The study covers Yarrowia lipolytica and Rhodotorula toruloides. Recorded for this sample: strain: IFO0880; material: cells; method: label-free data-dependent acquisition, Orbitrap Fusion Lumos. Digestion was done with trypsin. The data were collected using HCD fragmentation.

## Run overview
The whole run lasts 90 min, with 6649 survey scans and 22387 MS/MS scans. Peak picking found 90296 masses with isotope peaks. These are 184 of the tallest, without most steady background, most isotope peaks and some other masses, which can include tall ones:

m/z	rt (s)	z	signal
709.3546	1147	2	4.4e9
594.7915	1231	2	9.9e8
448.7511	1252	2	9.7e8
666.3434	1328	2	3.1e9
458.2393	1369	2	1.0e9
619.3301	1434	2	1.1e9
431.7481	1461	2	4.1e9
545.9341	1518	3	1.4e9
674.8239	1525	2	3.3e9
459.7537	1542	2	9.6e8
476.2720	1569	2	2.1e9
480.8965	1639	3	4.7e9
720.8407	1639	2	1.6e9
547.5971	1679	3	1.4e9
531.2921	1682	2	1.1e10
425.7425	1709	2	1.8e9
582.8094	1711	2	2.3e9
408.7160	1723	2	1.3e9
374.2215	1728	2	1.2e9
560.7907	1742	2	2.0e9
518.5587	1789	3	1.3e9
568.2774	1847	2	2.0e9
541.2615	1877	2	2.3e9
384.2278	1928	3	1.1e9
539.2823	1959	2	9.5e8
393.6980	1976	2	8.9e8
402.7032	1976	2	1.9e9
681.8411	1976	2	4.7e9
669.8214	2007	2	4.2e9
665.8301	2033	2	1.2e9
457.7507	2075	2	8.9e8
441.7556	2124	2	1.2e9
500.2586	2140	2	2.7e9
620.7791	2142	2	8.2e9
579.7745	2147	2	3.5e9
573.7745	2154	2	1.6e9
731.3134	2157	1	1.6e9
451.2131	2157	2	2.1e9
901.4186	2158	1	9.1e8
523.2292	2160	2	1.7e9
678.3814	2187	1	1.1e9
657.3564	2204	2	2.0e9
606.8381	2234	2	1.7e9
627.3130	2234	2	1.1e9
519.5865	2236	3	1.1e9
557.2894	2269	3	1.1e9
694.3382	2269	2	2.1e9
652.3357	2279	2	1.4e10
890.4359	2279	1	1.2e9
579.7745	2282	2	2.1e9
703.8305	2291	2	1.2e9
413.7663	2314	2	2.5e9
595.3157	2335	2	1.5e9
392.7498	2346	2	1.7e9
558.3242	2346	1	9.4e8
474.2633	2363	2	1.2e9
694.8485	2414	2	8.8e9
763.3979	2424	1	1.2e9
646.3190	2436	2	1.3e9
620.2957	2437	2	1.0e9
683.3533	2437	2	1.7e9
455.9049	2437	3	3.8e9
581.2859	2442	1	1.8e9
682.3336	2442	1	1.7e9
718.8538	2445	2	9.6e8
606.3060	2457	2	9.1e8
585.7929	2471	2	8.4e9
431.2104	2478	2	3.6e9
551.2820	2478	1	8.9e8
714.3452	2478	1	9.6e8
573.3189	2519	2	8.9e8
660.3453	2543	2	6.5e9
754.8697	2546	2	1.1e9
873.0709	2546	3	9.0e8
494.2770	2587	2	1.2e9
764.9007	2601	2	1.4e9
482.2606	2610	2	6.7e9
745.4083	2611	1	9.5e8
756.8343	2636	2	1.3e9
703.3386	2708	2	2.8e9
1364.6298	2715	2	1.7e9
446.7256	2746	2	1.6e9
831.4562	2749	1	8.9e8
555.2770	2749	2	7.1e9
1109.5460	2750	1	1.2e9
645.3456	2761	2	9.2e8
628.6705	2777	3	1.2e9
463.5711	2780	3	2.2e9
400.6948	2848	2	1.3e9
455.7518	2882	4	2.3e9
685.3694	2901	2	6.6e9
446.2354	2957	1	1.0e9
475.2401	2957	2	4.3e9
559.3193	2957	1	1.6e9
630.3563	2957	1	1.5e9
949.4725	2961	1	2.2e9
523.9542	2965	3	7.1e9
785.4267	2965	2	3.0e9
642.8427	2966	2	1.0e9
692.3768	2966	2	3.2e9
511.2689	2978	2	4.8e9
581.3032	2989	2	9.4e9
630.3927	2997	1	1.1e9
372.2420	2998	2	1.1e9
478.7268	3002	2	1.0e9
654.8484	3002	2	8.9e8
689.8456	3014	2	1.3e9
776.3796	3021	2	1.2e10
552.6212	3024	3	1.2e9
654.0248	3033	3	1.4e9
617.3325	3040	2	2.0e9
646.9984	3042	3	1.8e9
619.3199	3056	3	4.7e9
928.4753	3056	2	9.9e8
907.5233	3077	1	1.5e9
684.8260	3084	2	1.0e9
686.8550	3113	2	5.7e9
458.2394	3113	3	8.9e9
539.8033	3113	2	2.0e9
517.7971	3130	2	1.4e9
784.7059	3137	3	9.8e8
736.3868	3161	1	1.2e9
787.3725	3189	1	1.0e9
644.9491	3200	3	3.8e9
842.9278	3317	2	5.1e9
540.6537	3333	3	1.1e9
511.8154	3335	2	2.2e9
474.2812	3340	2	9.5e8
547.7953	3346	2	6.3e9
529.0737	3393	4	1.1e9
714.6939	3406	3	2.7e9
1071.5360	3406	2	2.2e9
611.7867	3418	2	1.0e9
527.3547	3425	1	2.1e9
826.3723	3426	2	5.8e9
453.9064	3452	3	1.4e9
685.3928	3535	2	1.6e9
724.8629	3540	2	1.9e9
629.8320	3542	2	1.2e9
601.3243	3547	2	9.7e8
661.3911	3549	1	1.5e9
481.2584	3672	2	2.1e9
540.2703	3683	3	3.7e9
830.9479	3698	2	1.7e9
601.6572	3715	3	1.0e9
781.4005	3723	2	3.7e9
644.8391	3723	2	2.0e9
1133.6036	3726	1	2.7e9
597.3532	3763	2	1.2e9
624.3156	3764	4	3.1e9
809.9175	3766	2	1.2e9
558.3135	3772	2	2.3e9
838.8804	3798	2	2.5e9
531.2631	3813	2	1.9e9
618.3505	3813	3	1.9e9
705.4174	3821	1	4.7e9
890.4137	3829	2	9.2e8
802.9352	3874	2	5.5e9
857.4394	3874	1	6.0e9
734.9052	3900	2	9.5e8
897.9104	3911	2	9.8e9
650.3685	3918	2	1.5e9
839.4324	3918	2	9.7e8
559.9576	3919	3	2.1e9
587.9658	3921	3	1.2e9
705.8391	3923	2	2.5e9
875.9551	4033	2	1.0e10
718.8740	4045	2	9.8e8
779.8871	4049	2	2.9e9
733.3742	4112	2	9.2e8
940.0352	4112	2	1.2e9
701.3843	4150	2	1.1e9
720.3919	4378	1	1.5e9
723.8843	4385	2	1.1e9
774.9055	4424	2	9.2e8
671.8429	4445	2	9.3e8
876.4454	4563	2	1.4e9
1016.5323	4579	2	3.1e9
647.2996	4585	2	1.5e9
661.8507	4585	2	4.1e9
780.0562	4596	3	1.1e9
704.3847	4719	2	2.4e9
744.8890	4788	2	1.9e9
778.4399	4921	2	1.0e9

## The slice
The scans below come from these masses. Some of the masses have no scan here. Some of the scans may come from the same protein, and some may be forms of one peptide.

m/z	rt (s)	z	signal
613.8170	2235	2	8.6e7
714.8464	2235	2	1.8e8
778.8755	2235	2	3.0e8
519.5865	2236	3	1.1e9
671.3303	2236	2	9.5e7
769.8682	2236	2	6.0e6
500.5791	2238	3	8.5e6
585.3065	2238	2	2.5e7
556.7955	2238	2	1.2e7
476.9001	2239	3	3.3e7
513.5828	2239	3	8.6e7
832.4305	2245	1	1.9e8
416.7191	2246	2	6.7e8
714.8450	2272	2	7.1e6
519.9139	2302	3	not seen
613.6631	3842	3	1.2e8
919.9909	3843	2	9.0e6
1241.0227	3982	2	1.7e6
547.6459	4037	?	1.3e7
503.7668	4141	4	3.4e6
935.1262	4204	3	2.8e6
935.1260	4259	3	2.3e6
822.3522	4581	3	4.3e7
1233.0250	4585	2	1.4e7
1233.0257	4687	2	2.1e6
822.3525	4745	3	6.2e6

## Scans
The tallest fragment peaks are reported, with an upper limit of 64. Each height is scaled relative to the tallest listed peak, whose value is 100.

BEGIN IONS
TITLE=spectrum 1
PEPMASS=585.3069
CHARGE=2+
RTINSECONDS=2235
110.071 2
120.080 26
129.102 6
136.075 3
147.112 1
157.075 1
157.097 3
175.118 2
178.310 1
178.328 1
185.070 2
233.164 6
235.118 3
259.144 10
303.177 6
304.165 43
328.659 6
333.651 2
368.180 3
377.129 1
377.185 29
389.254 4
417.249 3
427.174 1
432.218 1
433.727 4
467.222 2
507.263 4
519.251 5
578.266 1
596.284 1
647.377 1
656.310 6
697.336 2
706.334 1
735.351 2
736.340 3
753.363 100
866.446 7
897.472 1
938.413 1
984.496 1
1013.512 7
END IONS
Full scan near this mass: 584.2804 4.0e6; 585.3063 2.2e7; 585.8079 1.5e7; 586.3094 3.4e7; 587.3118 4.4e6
Matches:
1) GVFIPHSEQR | very high
Peak assignments:
- y6, 753.36
- b3, 304.17
- y6++, 377.19
- imm. F, 120.08
- y8, 1013.51
- y7, 866.45
- a2, 129.10
- y5++, 328.66
- y2, 303.18
- y5, 656.31
- y4, 519.25
- a4, 389.25
- y7++, 433.73
- y8++, 507.26
- internal PH, 235.12
- b2, 157.10
- y6-NH3, 736.34
- y6-H2O++, 368.18
- b4, 417.25
- y1, 175.12
- y6-H2O, 735.35
- imm. H, 110.07
- y3, 432.22

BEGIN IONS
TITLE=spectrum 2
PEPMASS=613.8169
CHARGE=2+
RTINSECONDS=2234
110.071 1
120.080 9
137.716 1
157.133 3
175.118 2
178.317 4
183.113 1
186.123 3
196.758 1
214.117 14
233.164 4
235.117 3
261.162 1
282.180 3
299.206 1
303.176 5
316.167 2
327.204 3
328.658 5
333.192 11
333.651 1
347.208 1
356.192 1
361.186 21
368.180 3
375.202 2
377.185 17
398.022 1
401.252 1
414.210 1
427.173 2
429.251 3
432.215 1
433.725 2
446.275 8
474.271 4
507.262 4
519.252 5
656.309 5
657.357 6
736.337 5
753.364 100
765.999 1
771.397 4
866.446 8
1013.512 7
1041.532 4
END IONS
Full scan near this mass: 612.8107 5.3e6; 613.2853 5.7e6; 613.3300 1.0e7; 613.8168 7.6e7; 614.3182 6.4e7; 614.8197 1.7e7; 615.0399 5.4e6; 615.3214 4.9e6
Against scan 1, the neutral mass is about 57.02 Da heavier. Shared peaks include that scan's y5, y5++, y6, y6++, y7, y7++, y8 and y8++. Moved by the same mass: scan 1's b2 to 214.12 (b3 here), b3 to 361.19 (b4 here), b4 to 474.27 (b5 here).
Matches:
1) GGVFIPHSEQR | very high
Peak assignments:
- y6, 753.36
- b4, 361.19
- y6++, 377.19
- b3, 214.12
- a4, 333.19
- imm. F, 120.08
- y7, 866.45
- a5, 446.28
- y8, 1013.51
- y4, 519.25
- y5++, 328.66
- y6-NH3, 736.34
- y5, 656.31
- y2, 303.18
- b5, 474.27
- y8++, 507.26
- a3, 186.12
- internal PH, 235.12
- y6-H2O++, 368.18
- y1, 175.12
- y7++, 433.73
- imm. H, 110.07
- y3-H2O, 414.21
- y3, 432.22

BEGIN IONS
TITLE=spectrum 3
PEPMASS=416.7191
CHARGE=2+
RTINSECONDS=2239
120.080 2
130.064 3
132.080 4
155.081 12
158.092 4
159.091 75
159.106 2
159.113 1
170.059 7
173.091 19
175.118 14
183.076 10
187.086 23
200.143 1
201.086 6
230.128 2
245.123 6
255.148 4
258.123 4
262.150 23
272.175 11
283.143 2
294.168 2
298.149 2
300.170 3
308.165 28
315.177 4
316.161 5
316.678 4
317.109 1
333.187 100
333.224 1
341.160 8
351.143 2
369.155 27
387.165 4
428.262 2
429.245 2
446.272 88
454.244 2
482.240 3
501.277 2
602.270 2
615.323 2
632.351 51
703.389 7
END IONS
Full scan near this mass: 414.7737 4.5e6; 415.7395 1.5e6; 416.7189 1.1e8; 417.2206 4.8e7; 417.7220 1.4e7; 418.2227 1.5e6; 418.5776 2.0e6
Matches:
1) EAWLASR | very high
Peak assignments:
- y3, 333.19
- y4, 446.27
- imm. W, 159.09
- y5, 632.35
- y5-NH3++, 308.17
- b3-H2O, 369.16
- y2, 262.15
- a2, 173.09
- y1, 175.12
- internal WL-CO, 272.18
- b2-H2O, 183.08
- y6, 703.39
- y2-NH3, 245.12
- b2, 201.09
- y3-NH3, 316.16
- y5++, 316.68
- b3, 387.17
- y3-H2O, 315.18
- y1-NH3, 158.09
- internal AW, 258.12
- b4-H2O, 482.24
- internal WL, 300.17
- y5-NH3, 615.32
- y4-NH3, 429.25
- y4-H2O, 428.26
- internal AW-CO, 230.13

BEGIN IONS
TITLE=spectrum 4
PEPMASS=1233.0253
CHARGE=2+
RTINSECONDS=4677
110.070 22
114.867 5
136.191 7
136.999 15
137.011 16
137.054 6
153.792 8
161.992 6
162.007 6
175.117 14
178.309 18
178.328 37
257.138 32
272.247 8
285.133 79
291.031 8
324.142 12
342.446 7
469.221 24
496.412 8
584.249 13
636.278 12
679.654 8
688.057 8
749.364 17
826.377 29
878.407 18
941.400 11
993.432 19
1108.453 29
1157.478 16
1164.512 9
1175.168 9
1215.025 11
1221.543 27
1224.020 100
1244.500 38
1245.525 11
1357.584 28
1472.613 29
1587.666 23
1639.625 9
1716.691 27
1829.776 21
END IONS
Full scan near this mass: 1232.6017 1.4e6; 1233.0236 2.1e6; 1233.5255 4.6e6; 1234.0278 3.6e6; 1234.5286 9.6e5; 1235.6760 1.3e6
Matches:
1) HFSTYLEDDISSEDIEDMYR | very high
Peak assignments:
- p-H2O++, 1224.02
- b2, 285.13
- y10, 1244.50
- a2, 257.14
- y6, 826.38
- y12, 1472.61
- b9, 1108.45
- y11, 1357.58
- b10, 1221.54
- y14, 1716.69
- y3, 469.22
- y13, 1587.67
- imm. H, 110.07
- y15, 1829.78
- b8, 993.43
- b7, 878.41
- b6, 749.36
- y9, 1157.48
- y1, 175.12
- y4, 584.25
- b5, 636.28
- y7, 941.40
- y19++, 1164.51

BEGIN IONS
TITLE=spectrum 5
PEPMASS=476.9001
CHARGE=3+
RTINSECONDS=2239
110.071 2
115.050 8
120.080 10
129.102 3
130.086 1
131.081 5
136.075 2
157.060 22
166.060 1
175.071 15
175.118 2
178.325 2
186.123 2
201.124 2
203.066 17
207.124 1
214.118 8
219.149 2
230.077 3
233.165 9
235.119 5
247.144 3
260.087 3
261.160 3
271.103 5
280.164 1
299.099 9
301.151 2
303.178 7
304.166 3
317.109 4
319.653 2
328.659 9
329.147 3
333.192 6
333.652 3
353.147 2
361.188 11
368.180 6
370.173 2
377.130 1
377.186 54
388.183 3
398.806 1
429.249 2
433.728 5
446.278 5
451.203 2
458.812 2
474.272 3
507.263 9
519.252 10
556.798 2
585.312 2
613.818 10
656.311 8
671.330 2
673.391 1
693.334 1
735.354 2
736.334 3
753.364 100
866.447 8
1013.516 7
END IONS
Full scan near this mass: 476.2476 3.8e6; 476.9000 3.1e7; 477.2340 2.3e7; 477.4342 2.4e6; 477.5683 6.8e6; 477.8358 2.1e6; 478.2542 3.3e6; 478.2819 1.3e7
Relative to scan 2, this peptide measures about 202.06 Da heavier. Recurring here: scan 2's y5, y5++, y6, y6++, y7, y7++, y8 and y8++.
Matches:
1) SDGGVFIPHSEQR | very high
Peak assignments:
- y6, 753.36
- y6++, 377.19
- b2, 203.07
- a2, 175.07
- internal GGVF, 361.19
- y11++, 613.82
- y4, 519.25
- imm. F, 120.08
- b4-H2O, 299.10
- internal FI-CO, 233.17
- y5++, 328.66
- y8++, 507.26
- internal GGV, 214.12
- y7, 866.45
- y5, 656.31
- internal GG, 115.05
- y8, 1013.52
- y2, 303.18
- y6-H2O++, 368.18
- internal PH, 235.12
- y7++, 433.73
- b4, 317.11
- internal VF, 247.14
- internal GVF, 304.17
- b3, 260.09
- internal DGG, 230.08
- internal DGGV, 329.15
- internal FI, 261.16
- y6-NH3, 736.33
- internal VF-CO, 219.15
- y9++, 556.80
- y6-H2O, 735.35
- imm. H, 110.07
- y5-H2O++, 319.65
- y1, 175.12
- y10++, 585.31
- y12++, 671.33
- internal PH-CO, 207.12

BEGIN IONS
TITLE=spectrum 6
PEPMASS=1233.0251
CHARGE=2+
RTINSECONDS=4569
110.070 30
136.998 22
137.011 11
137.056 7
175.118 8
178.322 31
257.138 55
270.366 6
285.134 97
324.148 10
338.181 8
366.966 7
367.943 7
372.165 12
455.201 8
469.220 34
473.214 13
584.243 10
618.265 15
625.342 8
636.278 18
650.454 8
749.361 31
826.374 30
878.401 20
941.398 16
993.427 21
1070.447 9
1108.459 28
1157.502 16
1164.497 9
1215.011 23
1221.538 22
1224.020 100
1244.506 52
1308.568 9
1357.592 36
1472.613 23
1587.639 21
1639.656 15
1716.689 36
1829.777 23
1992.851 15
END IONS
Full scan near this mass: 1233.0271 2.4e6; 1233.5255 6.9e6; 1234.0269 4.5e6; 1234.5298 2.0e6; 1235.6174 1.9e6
Same precursor as scan 4, but 2 min earlier. The peaks in common include scan 4's y7, y10, y11, y12, y13, y14, y15 and y19++.
Matches:
1) HFSTYLEDDISSEDIEDMYR | very high
Peak assignments:
- p-H2O++, 1224.02
- b2, 285.13
- a2, 257.14
- y10, 1244.51
- y11, 1357.59
- y14, 1716.69
- y3, 469.22
- b6, 749.36
- imm. H, 110.07
- y6, 826.37
- b9, 1108.46
- y12, 1472.61
- y15, 1829.78
- b10, 1221.54
- y13, 1587.64
- b8, 993.43
- b7, 878.40
- b5, 636.28
- y7, 941.40
- y16, 1992.85
- b14, 1639.66
- b5-H2O, 618.27
- b4, 473.21
- b3, 372.17
- y4, 584.24
- y8, 1070.45
- y19++, 1164.50
- b11, 1308.57
- y2, 338.18
- b4-H2O, 455.20
- y1, 175.12

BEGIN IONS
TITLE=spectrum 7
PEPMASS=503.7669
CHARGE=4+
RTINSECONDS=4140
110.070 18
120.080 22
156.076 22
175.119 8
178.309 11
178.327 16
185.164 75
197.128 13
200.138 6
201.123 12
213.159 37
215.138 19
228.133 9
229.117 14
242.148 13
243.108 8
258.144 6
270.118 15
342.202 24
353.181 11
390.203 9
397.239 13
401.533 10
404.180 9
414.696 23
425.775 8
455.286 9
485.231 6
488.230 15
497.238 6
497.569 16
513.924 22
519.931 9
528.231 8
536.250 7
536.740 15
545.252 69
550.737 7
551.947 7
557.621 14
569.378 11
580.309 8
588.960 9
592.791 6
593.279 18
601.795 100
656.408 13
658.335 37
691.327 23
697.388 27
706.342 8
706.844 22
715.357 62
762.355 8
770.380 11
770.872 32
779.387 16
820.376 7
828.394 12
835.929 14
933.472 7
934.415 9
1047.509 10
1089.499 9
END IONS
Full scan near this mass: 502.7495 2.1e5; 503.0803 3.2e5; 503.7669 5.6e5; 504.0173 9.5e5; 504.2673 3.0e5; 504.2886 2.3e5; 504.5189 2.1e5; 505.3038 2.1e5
Matches:
1) IVELQNLINFHGGGHINH | very high
Peak assignments:
- y11++, 601.80
- a2, 185.16
- y10++, 545.25
- y13++, 715.36
- y12++, 658.34
- b2, 213.16
- y14-NH3++, 770.87
- b6, 697.39
- b3, 342.20
- y7, 691.33
- y8++, 414.70
- y13-NH3++, 706.84
- imm. F, 120.08
- y1, 156.08
- y11-NH3++, 593.28
- imm. H, 110.07
- y14++, 779.39
- y9++, 488.23
- y2, 270.12
- y10-NH3++, 536.74
- y15+++, 557.62
- y15++, 835.93
- internal VE, 229.12
- internal LQ, 242.15
- internal VE-CO, 201.12
- y11+++, 401.53
- internal NL, 228.13
- y10, 1089.50
- b4, 455.29
- y14+++, 519.93
- internal QN, 243.11
- internal NL-CO, 200.14

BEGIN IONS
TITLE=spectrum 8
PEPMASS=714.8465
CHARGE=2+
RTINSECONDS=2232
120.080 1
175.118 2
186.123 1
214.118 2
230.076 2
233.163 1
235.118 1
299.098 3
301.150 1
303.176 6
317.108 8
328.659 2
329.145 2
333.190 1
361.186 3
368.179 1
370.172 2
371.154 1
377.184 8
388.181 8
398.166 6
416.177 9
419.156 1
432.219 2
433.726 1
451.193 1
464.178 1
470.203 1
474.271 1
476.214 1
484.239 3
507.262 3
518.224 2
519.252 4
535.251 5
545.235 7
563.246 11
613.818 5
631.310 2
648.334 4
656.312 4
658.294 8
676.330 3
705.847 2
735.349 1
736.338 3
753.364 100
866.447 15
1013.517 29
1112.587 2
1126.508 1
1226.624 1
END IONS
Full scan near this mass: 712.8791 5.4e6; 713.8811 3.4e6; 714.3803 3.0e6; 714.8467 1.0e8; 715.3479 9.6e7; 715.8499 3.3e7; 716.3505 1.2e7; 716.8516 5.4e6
The same neutral mass as scan 5, at another charge and at about the same time. Shared peaks include that scan's y5, y6, y6++, y7, y7++, y8, y8++ and y11++.
Matches:
1) SDGGVFIPHSEQR | very high
Peak assignments:
- y6, 753.36
- y8, 1013.52
- y7, 866.45
- b6, 563.25
- b5, 416.18
- a5, 388.18
- b4, 317.11
- y6++, 377.18
- b6-H2O, 545.24
- y2, 303.18
- b5-H2O, 398.17
- a6, 535.25
- y11++, 613.82
- y5, 656.31
- a7, 648.33
- y4, 519.25
- b7, 676.33
- b4-H2O, 299.10
- y6-NH3, 736.34
- internal GGVF, 361.19
- y8++, 507.26
- y1, 175.12
- internal DGGV, 329.15
- internal GGV, 214.12
- y9, 1112.59
- p-H2O++, 705.85
- y3, 432.22
- internal DGG, 230.08
- y6-H2O, 735.35
- y7++, 433.73
- y11, 1226.62
- imm. F, 120.08
- internal PH, 235.12
- internal PHSE, 451.19
- y6-H2O++, 368.18
- b11, 1126.51

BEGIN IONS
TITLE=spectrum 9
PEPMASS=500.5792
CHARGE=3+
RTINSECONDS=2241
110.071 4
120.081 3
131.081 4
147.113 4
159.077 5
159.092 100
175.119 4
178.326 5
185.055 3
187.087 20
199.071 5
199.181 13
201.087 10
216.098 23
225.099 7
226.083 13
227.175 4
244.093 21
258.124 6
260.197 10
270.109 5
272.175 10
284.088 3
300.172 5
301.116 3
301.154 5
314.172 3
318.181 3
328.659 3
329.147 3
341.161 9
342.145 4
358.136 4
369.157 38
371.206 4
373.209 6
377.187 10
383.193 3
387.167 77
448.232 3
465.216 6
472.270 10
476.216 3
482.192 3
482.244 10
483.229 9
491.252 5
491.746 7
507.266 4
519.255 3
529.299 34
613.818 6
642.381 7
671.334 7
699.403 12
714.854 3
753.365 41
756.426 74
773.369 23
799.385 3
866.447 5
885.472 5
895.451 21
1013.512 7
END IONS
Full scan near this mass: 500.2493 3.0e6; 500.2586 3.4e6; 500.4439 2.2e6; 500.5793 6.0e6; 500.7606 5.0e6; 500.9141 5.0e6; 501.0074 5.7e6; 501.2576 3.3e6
Against scan 5, this peptide measures about 71.04 Da heavier. The two peak together, so the shorter may have broken off the longer in the ion source. Shared peaks include scan 5's y5++, y6, y6++, y7, y8, y8++, y11++ and y12++.
Matches:
1) ASDGGVFIPHSEQR | very high
Peak assignments:
- y6, 753.37
- y6++, 377.19
- b10-H2O++, 482.24
- y12++, 671.33
- y8, 1013.51
- y11++, 613.82
- y7, 866.45
- b10++, 491.25
- b2, 159.08
- a2, 131.08
- y1, 175.12
- y8++, 507.27
- imm. H, 110.07
- y13++, 714.85
- imm. F, 120.08
- y5++, 328.66
- y4, 519.26

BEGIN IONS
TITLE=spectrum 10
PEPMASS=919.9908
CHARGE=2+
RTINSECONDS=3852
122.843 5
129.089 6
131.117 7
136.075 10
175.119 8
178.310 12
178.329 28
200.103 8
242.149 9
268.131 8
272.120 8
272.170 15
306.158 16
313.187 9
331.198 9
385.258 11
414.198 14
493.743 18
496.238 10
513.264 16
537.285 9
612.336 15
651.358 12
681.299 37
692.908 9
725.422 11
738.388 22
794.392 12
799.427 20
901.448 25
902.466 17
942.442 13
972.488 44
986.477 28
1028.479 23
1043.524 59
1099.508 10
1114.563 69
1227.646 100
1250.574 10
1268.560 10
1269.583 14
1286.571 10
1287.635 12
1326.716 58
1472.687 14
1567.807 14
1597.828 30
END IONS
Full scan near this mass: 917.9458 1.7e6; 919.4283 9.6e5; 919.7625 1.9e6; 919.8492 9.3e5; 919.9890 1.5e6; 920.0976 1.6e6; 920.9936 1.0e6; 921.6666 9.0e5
Matches:
1) LQGDVVLAAAYSHELPR | very high
Peak assignments:
- y11, 1227.65
- y10, 1114.56
- y9, 1043.52
- y12, 1326.72
- y8, 972.49
- y15, 1597.83
- y7, 901.45
- y6, 738.39
- y15++, 799.43
- b5, 513.26
- b6, 612.34
- y2, 272.17
- b4, 414.20
- b15, 1567.81
- y5, 651.36
- y3, 385.26
- b7, 725.42
- imm. Y, 136.08
- b5-NH3, 496.24
- b2, 242.15
- y1, 175.12

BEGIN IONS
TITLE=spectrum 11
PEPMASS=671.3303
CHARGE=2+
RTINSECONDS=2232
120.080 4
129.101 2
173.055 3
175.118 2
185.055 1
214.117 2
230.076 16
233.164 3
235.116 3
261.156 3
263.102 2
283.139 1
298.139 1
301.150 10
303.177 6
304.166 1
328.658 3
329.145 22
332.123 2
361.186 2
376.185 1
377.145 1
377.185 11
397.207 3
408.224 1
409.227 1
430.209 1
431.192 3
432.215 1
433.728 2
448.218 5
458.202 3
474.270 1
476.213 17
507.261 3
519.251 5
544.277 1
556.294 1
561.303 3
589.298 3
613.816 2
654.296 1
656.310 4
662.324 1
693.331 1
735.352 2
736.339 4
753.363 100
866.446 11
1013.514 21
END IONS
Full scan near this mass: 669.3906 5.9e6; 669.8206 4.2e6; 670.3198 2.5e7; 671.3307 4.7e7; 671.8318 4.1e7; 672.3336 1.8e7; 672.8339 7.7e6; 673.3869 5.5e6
Relative to scan 8, the neutral mass is about 87.03 Da lighter. The two peak together, so the shorter may have broken off the longer in the ion source. The peaks in common include that scan's y5, y6, y6++, y7, y7++, y8, y8++ and y11++. Moved by the same mass: scan 8's b4 to 230.08 (b3 here), b5 to 329.15 (b4 here), b6 to 476.21 (b5 here), b7 to 589.30 (b6 here).
Matches:
1) DGGVFIPHSEQR | very high
Peak assignments:
- y6, 753.36
- b4, 329.15
- y8, 1013.51
- b5, 476.21
- b3, 230.08
- y6++, 377.19
- y7, 866.45
- a4, 301.15
- y2, 303.18
- a5, 448.22
- y4, 519.25
- y5, 656.31
- imm. F, 120.08
- y6-NH3, 736.34
- b6, 589.30
- internal PH, 235.12
- a6, 561.30
- b5-H2O, 458.20
- y8++, 507.26
- b2, 173.06
- y1, 175.12
- y7++, 433.73
- internal GGVF, 361.19
- y6-H2O, 735.35
- internal GGV, 214.12
- y11++, 613.82
- internal GVF, 304.17
- y3, 432.22
- p-H2O++, 662.32

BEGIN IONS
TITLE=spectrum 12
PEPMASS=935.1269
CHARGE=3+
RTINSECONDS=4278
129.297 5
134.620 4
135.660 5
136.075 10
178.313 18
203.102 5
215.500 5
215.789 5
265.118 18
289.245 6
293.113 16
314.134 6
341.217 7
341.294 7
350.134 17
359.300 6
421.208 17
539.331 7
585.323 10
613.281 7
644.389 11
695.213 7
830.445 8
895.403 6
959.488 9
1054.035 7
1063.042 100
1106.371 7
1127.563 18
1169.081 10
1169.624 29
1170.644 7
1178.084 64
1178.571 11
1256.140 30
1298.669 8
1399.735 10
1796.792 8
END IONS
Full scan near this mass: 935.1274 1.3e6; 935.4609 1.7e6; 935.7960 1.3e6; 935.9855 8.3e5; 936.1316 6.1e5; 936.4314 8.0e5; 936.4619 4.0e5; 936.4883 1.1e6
Matches:
1) YEGVTEPSGELELTEPIEGEPRPFK | high
Peak assignments:
- y19++, 1063.04
- y21++, 1178.08
- y23++, 1256.14
- y10, 1169.62
- a2, 265.12
- y20++, 1127.56
- b3, 350.13
- b2, 293.11
- y5, 644.39
- y10++, 585.32
- y12, 1399.74
- y21-H2O++, 1169.08
- imm. Y, 136.08
- y8, 959.49
- y11, 1298.67
- y7, 830.45
- y19-H2O++, 1054.04
- internal PSGELE, 613.28
- internal EPS, 314.13

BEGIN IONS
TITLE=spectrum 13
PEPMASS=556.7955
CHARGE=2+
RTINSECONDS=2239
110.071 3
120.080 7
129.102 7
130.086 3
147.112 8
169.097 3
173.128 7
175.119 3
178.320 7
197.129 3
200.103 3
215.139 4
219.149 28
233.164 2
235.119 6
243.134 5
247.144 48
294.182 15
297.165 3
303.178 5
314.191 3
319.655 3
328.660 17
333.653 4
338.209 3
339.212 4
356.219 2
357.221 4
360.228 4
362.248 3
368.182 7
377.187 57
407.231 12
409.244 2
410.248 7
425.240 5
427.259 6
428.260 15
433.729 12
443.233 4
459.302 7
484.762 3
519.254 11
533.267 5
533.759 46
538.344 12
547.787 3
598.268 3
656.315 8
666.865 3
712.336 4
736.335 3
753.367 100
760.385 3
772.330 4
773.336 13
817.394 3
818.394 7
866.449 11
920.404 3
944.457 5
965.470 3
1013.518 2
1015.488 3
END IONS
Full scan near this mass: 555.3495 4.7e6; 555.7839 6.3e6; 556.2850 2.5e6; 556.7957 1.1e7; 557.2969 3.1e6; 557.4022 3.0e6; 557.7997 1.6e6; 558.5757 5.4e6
Relative to scan 1, the neutral mass is about 57.02 Da lighter. The two peak together, so the shorter may have broken off the longer in the ion source. Recurring here: that scan's y4, y5, y5++, y6, y6++, y7, y7++ and y8. Shifted by that mass: scan 1's b3 to 247.14 (b2 here), b4 to 360.23 (b3 here).
Matches:
1) VFIPHSEQR | very high
Peak assignments:
- y6, 753.37
- y6++, 377.19
- b2, 247.14
- a2, 219.15
- y5++, 328.66
- y7++, 433.73
- y7, 866.45
- y4, 519.25
- y5, 656.32
- imm. F, 120.08
- y6-H2O++, 368.18
- internal PH, 235.12
- y2, 303.18
- b3, 360.23
- p-H2O++, 547.79
- y5-H2O++, 319.66
- imm. H, 110.07
- y6-NH3, 736.34
- y1, 175.12
- y8, 1013.52

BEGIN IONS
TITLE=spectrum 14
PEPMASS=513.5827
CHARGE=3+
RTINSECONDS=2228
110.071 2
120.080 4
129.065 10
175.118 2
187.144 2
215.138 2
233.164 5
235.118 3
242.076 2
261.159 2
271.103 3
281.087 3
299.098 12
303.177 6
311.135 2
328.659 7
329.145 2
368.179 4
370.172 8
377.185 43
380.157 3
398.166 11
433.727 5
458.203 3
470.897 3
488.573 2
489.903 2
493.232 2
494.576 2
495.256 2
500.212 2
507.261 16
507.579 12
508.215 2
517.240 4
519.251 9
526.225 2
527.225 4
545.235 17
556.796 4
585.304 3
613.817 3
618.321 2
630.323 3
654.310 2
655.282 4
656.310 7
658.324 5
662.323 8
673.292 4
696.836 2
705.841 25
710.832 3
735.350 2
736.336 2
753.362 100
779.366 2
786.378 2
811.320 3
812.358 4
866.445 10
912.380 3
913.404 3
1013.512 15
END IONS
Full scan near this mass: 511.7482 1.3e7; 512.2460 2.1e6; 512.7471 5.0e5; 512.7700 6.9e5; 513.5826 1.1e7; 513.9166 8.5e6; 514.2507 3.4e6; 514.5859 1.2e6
Relative to scan 9, this peptide measures about 39.01 Da heavier. The two peak together, so the shorter may have broken off the longer in the ion source. Shared peaks include scan 9's y4, y5++, y6, y6++, y7, y8, y8++ and y11++.
Matches:
1) GASD[Dehydrated]GGVFIPHSEQR | high
Peak assignments:
- y6, 753.36
- y6++, 377.19
- y13++, 705.84
- y8++, 507.26
- y8, 1013.51
- p-H2O+++, 507.58
- internal SD[Dehydrated]GG, 299.10
- b2, 129.07
- y7, 866.45
- y4, 519.25
- y12++, 662.32
- y5, 656.31
- y5++, 328.66
- y2, 303.18
- y7++, 433.73
- internal FI-CO, 233.16
- y9++, 556.80
- b8, 673.29
- y6-H2O++, 368.18
- imm. F, 120.08
- b8-H2O, 655.28
- y13+++, 470.90
- internal PH, 235.12
- y11++, 613.82
- y10++, 585.30
- b7, 526.23
- y14+++, 494.58
- internal SD[Dehydrated]G, 242.08
- y6-NH3, 736.34
- b9, 786.38
- y1, 175.12
- internal D[Dehydrated]GGV, 311.14
- b7-H2O, 508.22
- imm. H, 110.07
- y6-H2O, 735.35
- internal FI, 261.16
- y13-H2O++, 696.84

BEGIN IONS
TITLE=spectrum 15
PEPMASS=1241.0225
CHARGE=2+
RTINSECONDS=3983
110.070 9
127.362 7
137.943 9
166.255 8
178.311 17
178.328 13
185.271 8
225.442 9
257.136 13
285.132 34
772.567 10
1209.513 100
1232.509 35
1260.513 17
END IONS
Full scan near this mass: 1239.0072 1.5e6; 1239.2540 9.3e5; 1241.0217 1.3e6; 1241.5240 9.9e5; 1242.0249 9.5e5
Matches:
1) HFSTYLEDDISSEDIEDM[Oxidation]YR | low
Peak assignments:
- p-NH3++, 1232.51
- b2, 285.13
- y10, 1260.51
- a2, 257.14
- imm. H, 110.07

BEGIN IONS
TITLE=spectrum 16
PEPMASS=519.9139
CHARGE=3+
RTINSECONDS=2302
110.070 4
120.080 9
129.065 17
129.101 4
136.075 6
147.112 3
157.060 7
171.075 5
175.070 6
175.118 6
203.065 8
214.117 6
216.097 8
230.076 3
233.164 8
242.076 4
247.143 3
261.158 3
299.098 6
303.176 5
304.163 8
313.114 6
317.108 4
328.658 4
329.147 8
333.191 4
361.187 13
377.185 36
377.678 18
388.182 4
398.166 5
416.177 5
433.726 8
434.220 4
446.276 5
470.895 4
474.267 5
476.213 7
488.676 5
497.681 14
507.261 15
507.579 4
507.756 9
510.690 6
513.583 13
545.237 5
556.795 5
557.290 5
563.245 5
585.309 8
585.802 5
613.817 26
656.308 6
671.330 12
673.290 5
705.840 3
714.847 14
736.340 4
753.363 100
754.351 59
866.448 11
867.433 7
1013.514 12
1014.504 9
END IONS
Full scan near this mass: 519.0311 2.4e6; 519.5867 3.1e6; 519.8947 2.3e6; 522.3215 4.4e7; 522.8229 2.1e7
Matches:
1) GASDGGVFIPHSEQR at M+1 | high
Peak assignments:
- y6, 753.36
- y6++, 377.19
- y11++, 613.82
- b2, 129.07
- y8++, 507.26
- y13++, 714.85
- internal GGVF, 361.19
- p-H2O+++, 513.58
- y8, 1013.51
- y12++, 671.33
- y7, 866.45
- imm. F, 120.08
- y10++, 585.31
- internal SD, 203.07
- internal GVF, 304.16
- y7++, 433.73
- b3, 216.10
- internal DGGV, 329.15
- internal FI-CO, 233.16
- y5, 656.31
- y1, 175.12
- internal SD-CO, 175.07
- internal GGV, 214.12
- b4-H2O, 313.11
- y9++, 556.80
- y2, 303.18
- b8-H2O, 673.29
- imm. H, 110.07
- y5++, 328.66
- internal SDGG, 317.11
- y6-NH3, 736.34
- internal DGG, 230.08
- internal VF, 247.14
- y13-H2O++, 705.84
- internal FI, 261.16

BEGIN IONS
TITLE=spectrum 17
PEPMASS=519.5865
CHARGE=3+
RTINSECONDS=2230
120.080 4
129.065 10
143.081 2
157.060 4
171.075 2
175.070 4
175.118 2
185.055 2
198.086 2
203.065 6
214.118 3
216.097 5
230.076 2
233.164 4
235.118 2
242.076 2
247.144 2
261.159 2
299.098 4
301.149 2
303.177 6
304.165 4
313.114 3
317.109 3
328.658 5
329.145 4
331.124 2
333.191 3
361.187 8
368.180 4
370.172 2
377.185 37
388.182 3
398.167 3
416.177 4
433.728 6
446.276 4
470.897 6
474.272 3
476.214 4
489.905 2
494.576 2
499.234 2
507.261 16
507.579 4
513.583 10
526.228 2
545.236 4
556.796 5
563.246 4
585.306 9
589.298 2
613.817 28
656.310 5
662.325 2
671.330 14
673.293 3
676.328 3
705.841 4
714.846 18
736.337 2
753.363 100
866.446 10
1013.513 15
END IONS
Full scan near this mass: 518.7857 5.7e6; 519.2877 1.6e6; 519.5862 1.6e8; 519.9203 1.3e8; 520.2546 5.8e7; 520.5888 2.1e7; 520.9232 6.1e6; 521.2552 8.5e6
Compared with scan 14, the neutral mass is about 18.01 Da heavier. Recurring here: scan 14's y6++, y7, y7++, y8, y8++, y9++, y10++ and y11++. Moved by the same mass, divided by the ion's charge: that scan's y12++ to 671.33, y13++ to 714.85.
Matches:
1) GASDGGVFIPHSEQR | very high
Peak assignments:
- y6, 753.36
- y6++, 377.19
- y11++, 613.82
- y13++, 714.85
- y8++, 507.26
- y8, 1013.51
- y12++, 671.33
- b2, 129.07
- y7, 866.45
- p-H2O+++, 513.58
- y10++, 585.31
- internal GGVF, 361.19
- y2, 303.18
- internal SD, 203.07
- y7++, 433.73
- y9++, 556.80
- y5, 656.31
- b3, 216.10
- y5++, 328.66
- internal FI-CO, 233.16
- internal GVF, 304.17
- internal SD-CO, 175.07
- y13-H2O++, 705.84
- internal DGGV, 329.15
- imm. F, 120.08
- y6-H2O++, 368.18
- b4-H2O, 313.11
- internal GGV, 214.12
- internal SDGG, 317.11
- b8-H2O, 673.29
- internal DGG, 230.08
- internal VF, 247.14
- internal PH, 235.12
- b4, 331.12
- y1, 175.12
- internal FI, 261.16
- y12-H2O++, 662.33
- b3-H2O, 198.09
- b7-H2O, 526.23
- internal SD-H2O, 185.06
- y6-NH3, 736.34

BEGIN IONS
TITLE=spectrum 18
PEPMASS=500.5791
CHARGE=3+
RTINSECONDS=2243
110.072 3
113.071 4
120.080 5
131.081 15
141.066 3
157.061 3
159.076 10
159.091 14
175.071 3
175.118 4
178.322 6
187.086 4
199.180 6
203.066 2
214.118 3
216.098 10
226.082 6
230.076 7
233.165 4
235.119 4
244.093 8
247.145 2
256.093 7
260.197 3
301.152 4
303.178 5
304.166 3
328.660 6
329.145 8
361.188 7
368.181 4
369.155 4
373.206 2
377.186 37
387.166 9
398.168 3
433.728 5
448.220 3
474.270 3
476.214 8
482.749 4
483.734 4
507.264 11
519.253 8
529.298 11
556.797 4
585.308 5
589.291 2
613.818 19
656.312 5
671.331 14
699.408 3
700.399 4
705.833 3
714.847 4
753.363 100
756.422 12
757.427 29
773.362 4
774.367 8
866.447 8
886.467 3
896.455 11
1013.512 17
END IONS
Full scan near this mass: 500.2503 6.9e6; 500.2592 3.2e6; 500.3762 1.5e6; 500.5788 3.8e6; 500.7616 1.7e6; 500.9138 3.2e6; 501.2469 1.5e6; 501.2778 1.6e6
Same precursor as scan 9 and at about the same time. Shared peaks include that scan's y6, y6++, y7, y8, y8++, y11++, y12++ and y13++.
Matches:
1) ASDGGVFIPHSEQR | very high
Peak assignments:
- y6, 753.36
- y6++, 377.19
- y11++, 613.82
- y8, 1013.51
- a2, 131.08
- y12++, 671.33
- y8++, 507.26
- b2, 159.08
- y4, 519.25
- y7, 866.45
- internal DGGV, 329.15
- internal GGVF, 361.19
- internal DGG, 230.08
- b3-H2O, 256.09
- y5++, 328.66
- y2, 303.18
- y5, 656.31
- y7++, 433.73
- y10++, 585.31
- imm. F, 120.08
- y9++, 556.80
- y13++, 714.85
- y1, 175.12
- internal PH, 235.12
- y6-H2O++, 368.18
- internal GVF, 304.17
- b2-H2O, 141.07
- internal GGV, 214.12
- internal SD-CO, 175.07
- imm. H, 110.07
- internal SD, 203.07
- internal VF, 247.15

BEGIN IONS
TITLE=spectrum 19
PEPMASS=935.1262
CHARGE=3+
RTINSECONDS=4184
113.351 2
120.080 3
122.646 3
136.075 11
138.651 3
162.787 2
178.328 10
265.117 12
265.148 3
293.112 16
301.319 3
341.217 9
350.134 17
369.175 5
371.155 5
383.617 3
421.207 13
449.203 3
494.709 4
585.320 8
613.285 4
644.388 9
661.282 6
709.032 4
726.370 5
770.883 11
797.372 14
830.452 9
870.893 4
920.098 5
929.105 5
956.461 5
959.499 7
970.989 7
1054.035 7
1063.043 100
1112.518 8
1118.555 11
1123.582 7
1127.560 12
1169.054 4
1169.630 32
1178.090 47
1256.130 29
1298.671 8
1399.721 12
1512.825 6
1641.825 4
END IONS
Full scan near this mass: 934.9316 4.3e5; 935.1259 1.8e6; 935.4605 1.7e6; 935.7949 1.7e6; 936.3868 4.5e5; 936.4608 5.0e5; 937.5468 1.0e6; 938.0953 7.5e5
Same precursor as scan 12, but 2 min earlier. Recurring here: that scan's y10, y10++, y11, y12, y19++, y20++, y21++ and y23++.
Matches:
1) YEGVTEPSGELELTEPIEGEPRPFK | very high
Peak assignments:
- y19++, 1063.04
- y21++, 1178.09
- y10, 1169.63
- y23++, 1256.13
- b3, 350.13
- b2, 293.11
- a4, 421.21
- a2, 265.12
- y12, 1399.72
- y20++, 1127.56
- imm. Y, 136.08
- y20-H2O++, 1118.56
- y7, 830.45
- y5, 644.39
- y11, 1298.67
- y10++, 585.32
- y19-H2O++, 1054.04
- y17++, 970.99
- y8, 959.50
- b6-H2O, 661.28
- internal EPSG, 371.16
- internal PSGELE, 613.29
- y14, 1641.83
- b4, 449.20
- imm. F, 120.08

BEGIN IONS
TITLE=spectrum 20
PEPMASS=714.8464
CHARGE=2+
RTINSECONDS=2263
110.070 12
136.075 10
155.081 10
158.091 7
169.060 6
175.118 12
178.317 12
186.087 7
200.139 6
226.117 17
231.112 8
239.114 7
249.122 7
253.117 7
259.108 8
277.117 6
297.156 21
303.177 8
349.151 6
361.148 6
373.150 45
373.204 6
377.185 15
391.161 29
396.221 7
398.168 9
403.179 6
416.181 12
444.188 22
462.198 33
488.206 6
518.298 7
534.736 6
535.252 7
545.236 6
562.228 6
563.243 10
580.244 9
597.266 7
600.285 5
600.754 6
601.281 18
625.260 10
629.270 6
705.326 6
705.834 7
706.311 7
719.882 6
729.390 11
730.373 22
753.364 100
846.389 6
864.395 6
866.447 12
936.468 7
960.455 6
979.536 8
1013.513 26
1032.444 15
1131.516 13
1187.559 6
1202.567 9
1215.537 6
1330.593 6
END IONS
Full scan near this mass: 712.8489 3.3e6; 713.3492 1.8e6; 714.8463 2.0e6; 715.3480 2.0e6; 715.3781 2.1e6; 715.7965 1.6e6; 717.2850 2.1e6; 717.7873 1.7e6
The same precursor as scan 8. Recurring here: scan 8's b5, b6, y1, y2, y6, y6++, y7 and y8.
Matches:
1) SDGGVFIPHSEQR | high
Peak assignments:
- y6, 753.36
- y8, 1013.51
- y6++, 377.19
- imm. H, 110.07
- b5, 416.18
- y1, 175.12
- y7, 866.45
- b6, 563.24
- b5-H2O, 398.17
- y2, 303.18
- a6, 535.25
- p-H2O++, 705.83
- y1-NH3, 158.09
- b6-H2O, 545.24

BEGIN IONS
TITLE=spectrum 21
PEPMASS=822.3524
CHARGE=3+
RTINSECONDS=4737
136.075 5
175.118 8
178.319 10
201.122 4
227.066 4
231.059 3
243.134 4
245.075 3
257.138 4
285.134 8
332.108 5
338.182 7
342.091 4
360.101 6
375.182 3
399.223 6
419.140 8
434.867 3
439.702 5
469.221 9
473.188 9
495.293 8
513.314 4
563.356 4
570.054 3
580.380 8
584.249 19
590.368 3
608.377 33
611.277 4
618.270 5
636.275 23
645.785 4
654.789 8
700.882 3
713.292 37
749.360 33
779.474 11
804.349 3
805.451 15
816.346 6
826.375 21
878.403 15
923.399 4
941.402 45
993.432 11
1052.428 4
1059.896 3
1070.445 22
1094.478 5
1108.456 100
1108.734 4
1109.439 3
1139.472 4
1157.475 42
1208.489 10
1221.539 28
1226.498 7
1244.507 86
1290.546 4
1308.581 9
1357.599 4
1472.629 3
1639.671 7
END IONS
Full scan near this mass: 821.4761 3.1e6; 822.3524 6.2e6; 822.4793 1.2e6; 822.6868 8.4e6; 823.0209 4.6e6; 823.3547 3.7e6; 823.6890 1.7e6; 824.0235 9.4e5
Same neutral mass as scan 6, in a different charge state, but 3 min later. The peaks in common include that scan's y3, y4, y6, y7, y8, y10, y11 and y12.
Matches:
1) HFSTYLEDDISSEDIEDMYR | very high
Peak assignments:
- b9, 1108.46
- y10, 1244.51
- y7, 941.40
- y9, 1157.48
- y5, 713.29
- b6, 749.36
- b10, 1221.54
- b5, 636.28
- y8, 1070.45
- y6, 826.38
- y4, 584.25
- b7, 878.40
- b8, 993.43
- b11, 1308.58
- internal LEDD, 473.19
- y3, 469.22
- y1, 175.12
- internal SSED, 419.14
- b11++, 654.79
- b2, 285.13
- y2, 338.18
- y10-H2O, 1226.50
- b14, 1639.67
- internal EDD, 360.10
- p-H2O+++, 816.35
- b5-H2O, 618.27
- imm. Y, 136.08
- b7++, 439.70
- internal SED, 332.11
- internal LE, 243.13
- internal ED-H2O, 227.07
- y11, 1357.60
- y8-H2O, 1052.43
- internal IS, 201.12
- y9-H2O, 1139.47
- b11-H2O++, 645.79
- a2, 257.14
- b10++, 611.28
- internal EDD-H2O, 342.09
- y7-H2O, 923.40
- internal DD, 231.06
- b6++, 375.18
- internal ED, 245.08
- y12, 1472.63

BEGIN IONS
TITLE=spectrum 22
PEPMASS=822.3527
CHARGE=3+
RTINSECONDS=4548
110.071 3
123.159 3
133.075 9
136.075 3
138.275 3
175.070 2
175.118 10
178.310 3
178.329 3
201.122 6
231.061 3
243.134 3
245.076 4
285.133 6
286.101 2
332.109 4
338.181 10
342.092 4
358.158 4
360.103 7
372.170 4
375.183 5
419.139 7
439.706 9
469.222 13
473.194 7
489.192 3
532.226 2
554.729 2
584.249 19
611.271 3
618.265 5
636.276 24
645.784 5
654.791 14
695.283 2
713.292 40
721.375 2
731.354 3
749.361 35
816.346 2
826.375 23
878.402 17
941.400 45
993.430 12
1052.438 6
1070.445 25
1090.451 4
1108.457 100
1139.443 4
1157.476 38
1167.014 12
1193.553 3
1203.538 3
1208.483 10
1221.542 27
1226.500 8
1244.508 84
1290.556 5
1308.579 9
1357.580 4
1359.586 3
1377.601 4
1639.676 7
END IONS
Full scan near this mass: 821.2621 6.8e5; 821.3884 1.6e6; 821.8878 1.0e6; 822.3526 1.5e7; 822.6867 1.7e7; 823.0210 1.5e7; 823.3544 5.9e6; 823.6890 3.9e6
Same neutral mass as scan 4, at another charge, but 2 min earlier. Shared peaks include that scan's y1, y3, y4, y6, y7, y9, y10 and y11.
Matches:
1) HFSTYLEDDISSEDIEDMYR | very high
Peak assignments:
- b9, 1108.46
- y10, 1244.51
- y7, 941.40
- y5, 713.29
- y9, 1157.48
- b6, 749.36
- b10, 1221.54
- y8, 1070.45
- b5, 636.28
- y6, 826.38
- y4, 584.25
- b7, 878.40
- b11++, 654.79
- y3, 469.22
- b8, 993.43
- y2, 338.18
- y1, 175.12
- b11, 1308.58
- b7++, 439.71
- y10-H2O, 1226.50
- internal SSED, 419.14
- b14, 1639.68
- internal EDD, 360.10
- b2, 285.13
- internal IS, 201.12
- y8-H2O, 1052.44
- b11-H2O, 1290.56
- b5-H2O, 618.27
- b6++, 375.18
- b11-H2O++, 645.78
- b9-H2O, 1090.45
- internal EDD-H2O, 342.09
- b3, 372.17
- internal ED, 245.08
- internal SED, 332.11
- y11, 1357.58
- b12-H2O, 1377.60
- internal LED, 358.16
- internal LE, 243.13
- imm. Y, 136.08
- b10-H2O, 1203.54
- a10, 1193.55
- b6-H2O, 731.35
- b10++, 611.27
- internal DD, 231.06
- imm. H, 110.07
- internal SS, 175.07
- p-H2O+++, 816.35
- b9++, 554.73
- y5-H2O, 695.28

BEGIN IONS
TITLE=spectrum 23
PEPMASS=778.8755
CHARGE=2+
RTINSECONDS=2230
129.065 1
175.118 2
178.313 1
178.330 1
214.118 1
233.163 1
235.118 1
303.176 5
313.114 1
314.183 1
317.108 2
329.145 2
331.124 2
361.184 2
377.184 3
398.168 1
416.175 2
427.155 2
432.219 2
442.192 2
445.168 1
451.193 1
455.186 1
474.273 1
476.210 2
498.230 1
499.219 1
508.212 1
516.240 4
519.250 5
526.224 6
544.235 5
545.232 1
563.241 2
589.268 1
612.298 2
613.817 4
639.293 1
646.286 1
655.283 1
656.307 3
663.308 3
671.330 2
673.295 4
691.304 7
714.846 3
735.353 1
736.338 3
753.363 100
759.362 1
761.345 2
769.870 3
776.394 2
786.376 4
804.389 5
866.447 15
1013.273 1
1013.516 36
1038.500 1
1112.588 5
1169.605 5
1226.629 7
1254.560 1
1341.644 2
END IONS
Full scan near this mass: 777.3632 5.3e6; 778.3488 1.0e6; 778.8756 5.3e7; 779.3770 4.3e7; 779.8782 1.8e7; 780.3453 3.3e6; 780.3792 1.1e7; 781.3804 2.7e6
Same neutral mass as scan 17, at another charge and at about the same time. The peaks in common include scan 17's y2, y5, y6, y7, y8, y11++, y12++ and y13++.
Matches:
1) GASDGGVFIPHSEQR | very high
Peak assignments:
- y6, 753.36
- y8, 1013.52
- y7, 866.45
- b8, 691.30
- y11, 1226.63
- b7-H2O, 526.22
- y4, 519.25
- y2, 303.18
- y10, 1169.61
- b7, 544.24
- b9, 804.39
- y9, 1112.59
- b8-H2O, 673.30
- y11++, 613.82
- b9-H2O, 786.38
- a7, 516.24
- y6-NH3, 736.34
- y5, 656.31
- a8, 663.31
- p-H2O++, 769.87
- y13++, 714.85
- y12, 1341.64
- a9, 776.39
- y1, 175.12
- b6-H2O, 427.16
- y12++, 671.33
- internal GGVF, 361.18
- b4, 331.12
- internal DGGV, 329.15
- y3, 432.22
- internal SDGG, 317.11
- b6, 445.17
- b4-H2O, 313.11
- internal GGV, 214.12
- y6-H2O, 735.35
- b2, 129.07
- internal PH, 235.12
- b13, 1254.56
- b11, 1038.50
- internal PHSE, 451.19

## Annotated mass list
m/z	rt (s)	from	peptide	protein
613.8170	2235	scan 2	GGVFIPHSEQR	Large ribosomal subunit protein uL18 C-terminal eukaryotes domain-containing protein (A0A2T0AC36)
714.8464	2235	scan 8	SDGGVFIPHSEQR	Large ribosomal subunit protein uL18 C-terminal eukaryotes domain-containing protein (A0A2T0AC36)
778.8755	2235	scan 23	GASDGGVFIPHSEQR	Large ribosomal subunit protein uL18 C-terminal eukaryotes domain-containing protein (A0A2T0AC36)
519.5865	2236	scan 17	GASDGGVFIPHSEQR	Large ribosomal subunit protein uL18 C-terminal eukaryotes domain-containing protein (A0A2T0AC36)
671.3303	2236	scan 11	DGGVFIPHSEQR	Large ribosomal subunit protein uL18 C-terminal eukaryotes domain-containing protein (A0A2T0AC36)
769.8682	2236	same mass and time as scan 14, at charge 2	GASD[Dehydrated]GGVFIPHSEQR	Large ribosomal subunit protein uL18 C-terminal eukaryotes domain-containing protein (A0A2T0AC36)
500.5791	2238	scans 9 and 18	ASDGGVFIPHSEQR	Large ribosomal subunit protein uL18 C-terminal eukaryotes domain-containing protein (A0A2T0AC36)
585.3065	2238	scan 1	GVFIPHSEQR	Large ribosomal subunit protein uL18 C-terminal eukaryotes domain-containing protein (A0A2T0AC36)
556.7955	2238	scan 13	VFIPHSEQR	Large ribosomal subunit protein uL18 C-terminal eukaryotes domain-containing protein (A0A2T0AC36)
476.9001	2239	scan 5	SDGGVFIPHSEQR	Large ribosomal subunit protein uL18 C-terminal eukaryotes domain-containing protein (A0A2T0AC36)
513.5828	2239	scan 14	GASD[Dehydrated]GGVFIPHSEQR	Large ribosomal subunit protein uL18 C-terminal eukaryotes domain-containing protein (A0A2T0AC36)
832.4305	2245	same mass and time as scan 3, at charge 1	EAWLASR	Large ribosomal subunit protein uL18 C-terminal eukaryotes domain-containing protein (A0A2T0AC36)
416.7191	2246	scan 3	EAWLASR	Large ribosomal subunit protein uL18 C-terminal eukaryotes domain-containing protein (A0A2T0AC36)
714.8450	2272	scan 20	SDGGVFIPHSEQR	Large ribosomal subunit protein uL18 C-terminal eukaryotes domain-containing protein (A0A2T0AC36)
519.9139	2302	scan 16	GASDGGVFIPHSEQR at M+1	Large ribosomal subunit protein uL18 C-terminal eukaryotes domain-containing protein (A0A2T0AC36)
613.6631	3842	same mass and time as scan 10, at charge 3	LQGDVVLAAAYSHELPR	Large ribosomal subunit protein uL18 C-terminal eukaryotes domain-containing protein (A0A2T0AC36)
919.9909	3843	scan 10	LQGDVVLAAAYSHELPR	Large ribosomal subunit protein uL18 C-terminal eukaryotes domain-containing protein (A0A2T0AC36)
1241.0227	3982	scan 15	HFSTYLEDDISSEDIEDM[Oxidation]YR (uncertain)	Large ribosomal subunit protein uL18 C-terminal eukaryotes domain-containing protein (A0A2T0AC36), if the peptide is right
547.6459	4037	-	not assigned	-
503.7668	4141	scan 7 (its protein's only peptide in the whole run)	IVELQNLINFHGGGHINH	superoxide dismutase (A0A1D8N736) (rests on one peptide)
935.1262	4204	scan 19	YEGVTEPSGELELTEPIEGEPRPFK	Large ribosomal subunit protein uL18 C-terminal eukaryotes domain-containing protein (A0A2T0AC36)
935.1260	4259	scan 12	YEGVTEPSGELELTEPIEGEPRPFK	Large ribosomal subunit protein uL18 C-terminal eukaryotes domain-containing protein (A0A2T0AC36)
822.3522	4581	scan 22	HFSTYLEDDISSEDIEDMYR	Large ribosomal subunit protein uL18 C-terminal eukaryotes domain-containing protein (A0A2T0AC36)
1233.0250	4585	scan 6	HFSTYLEDDISSEDIEDMYR	Large ribosomal subunit protein uL18 C-terminal eukaryotes domain-containing protein (A0A2T0AC36)
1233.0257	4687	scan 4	HFSTYLEDDISSEDIEDMYR	Large ribosomal subunit protein uL18 C-terminal eukaryotes domain-containing protein (A0A2T0AC36)
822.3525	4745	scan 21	HFSTYLEDDISSEDIEDMYR	Large ribosomal subunit protein uL18 C-terminal eukaryotes domain-containing protein (A0A2T0AC36)

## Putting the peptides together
- Scans 1, 2, 3, 4, 5, 6, 8, 9, 10, 11, 12, 13, 14, 16, 17, 18, 19, 20, 21, 22 and 23: 11 peptides of Large ribosomal subunit protein uL18 C-terminal eukaryotes domain-containing protein (AAT19DRAFT_13610, A0A2T0AC36). These scans cover residues 89-105, 139-163, 185-199, 242-261 and 310-316 of its 317 residues. Scan 15 may belong here too.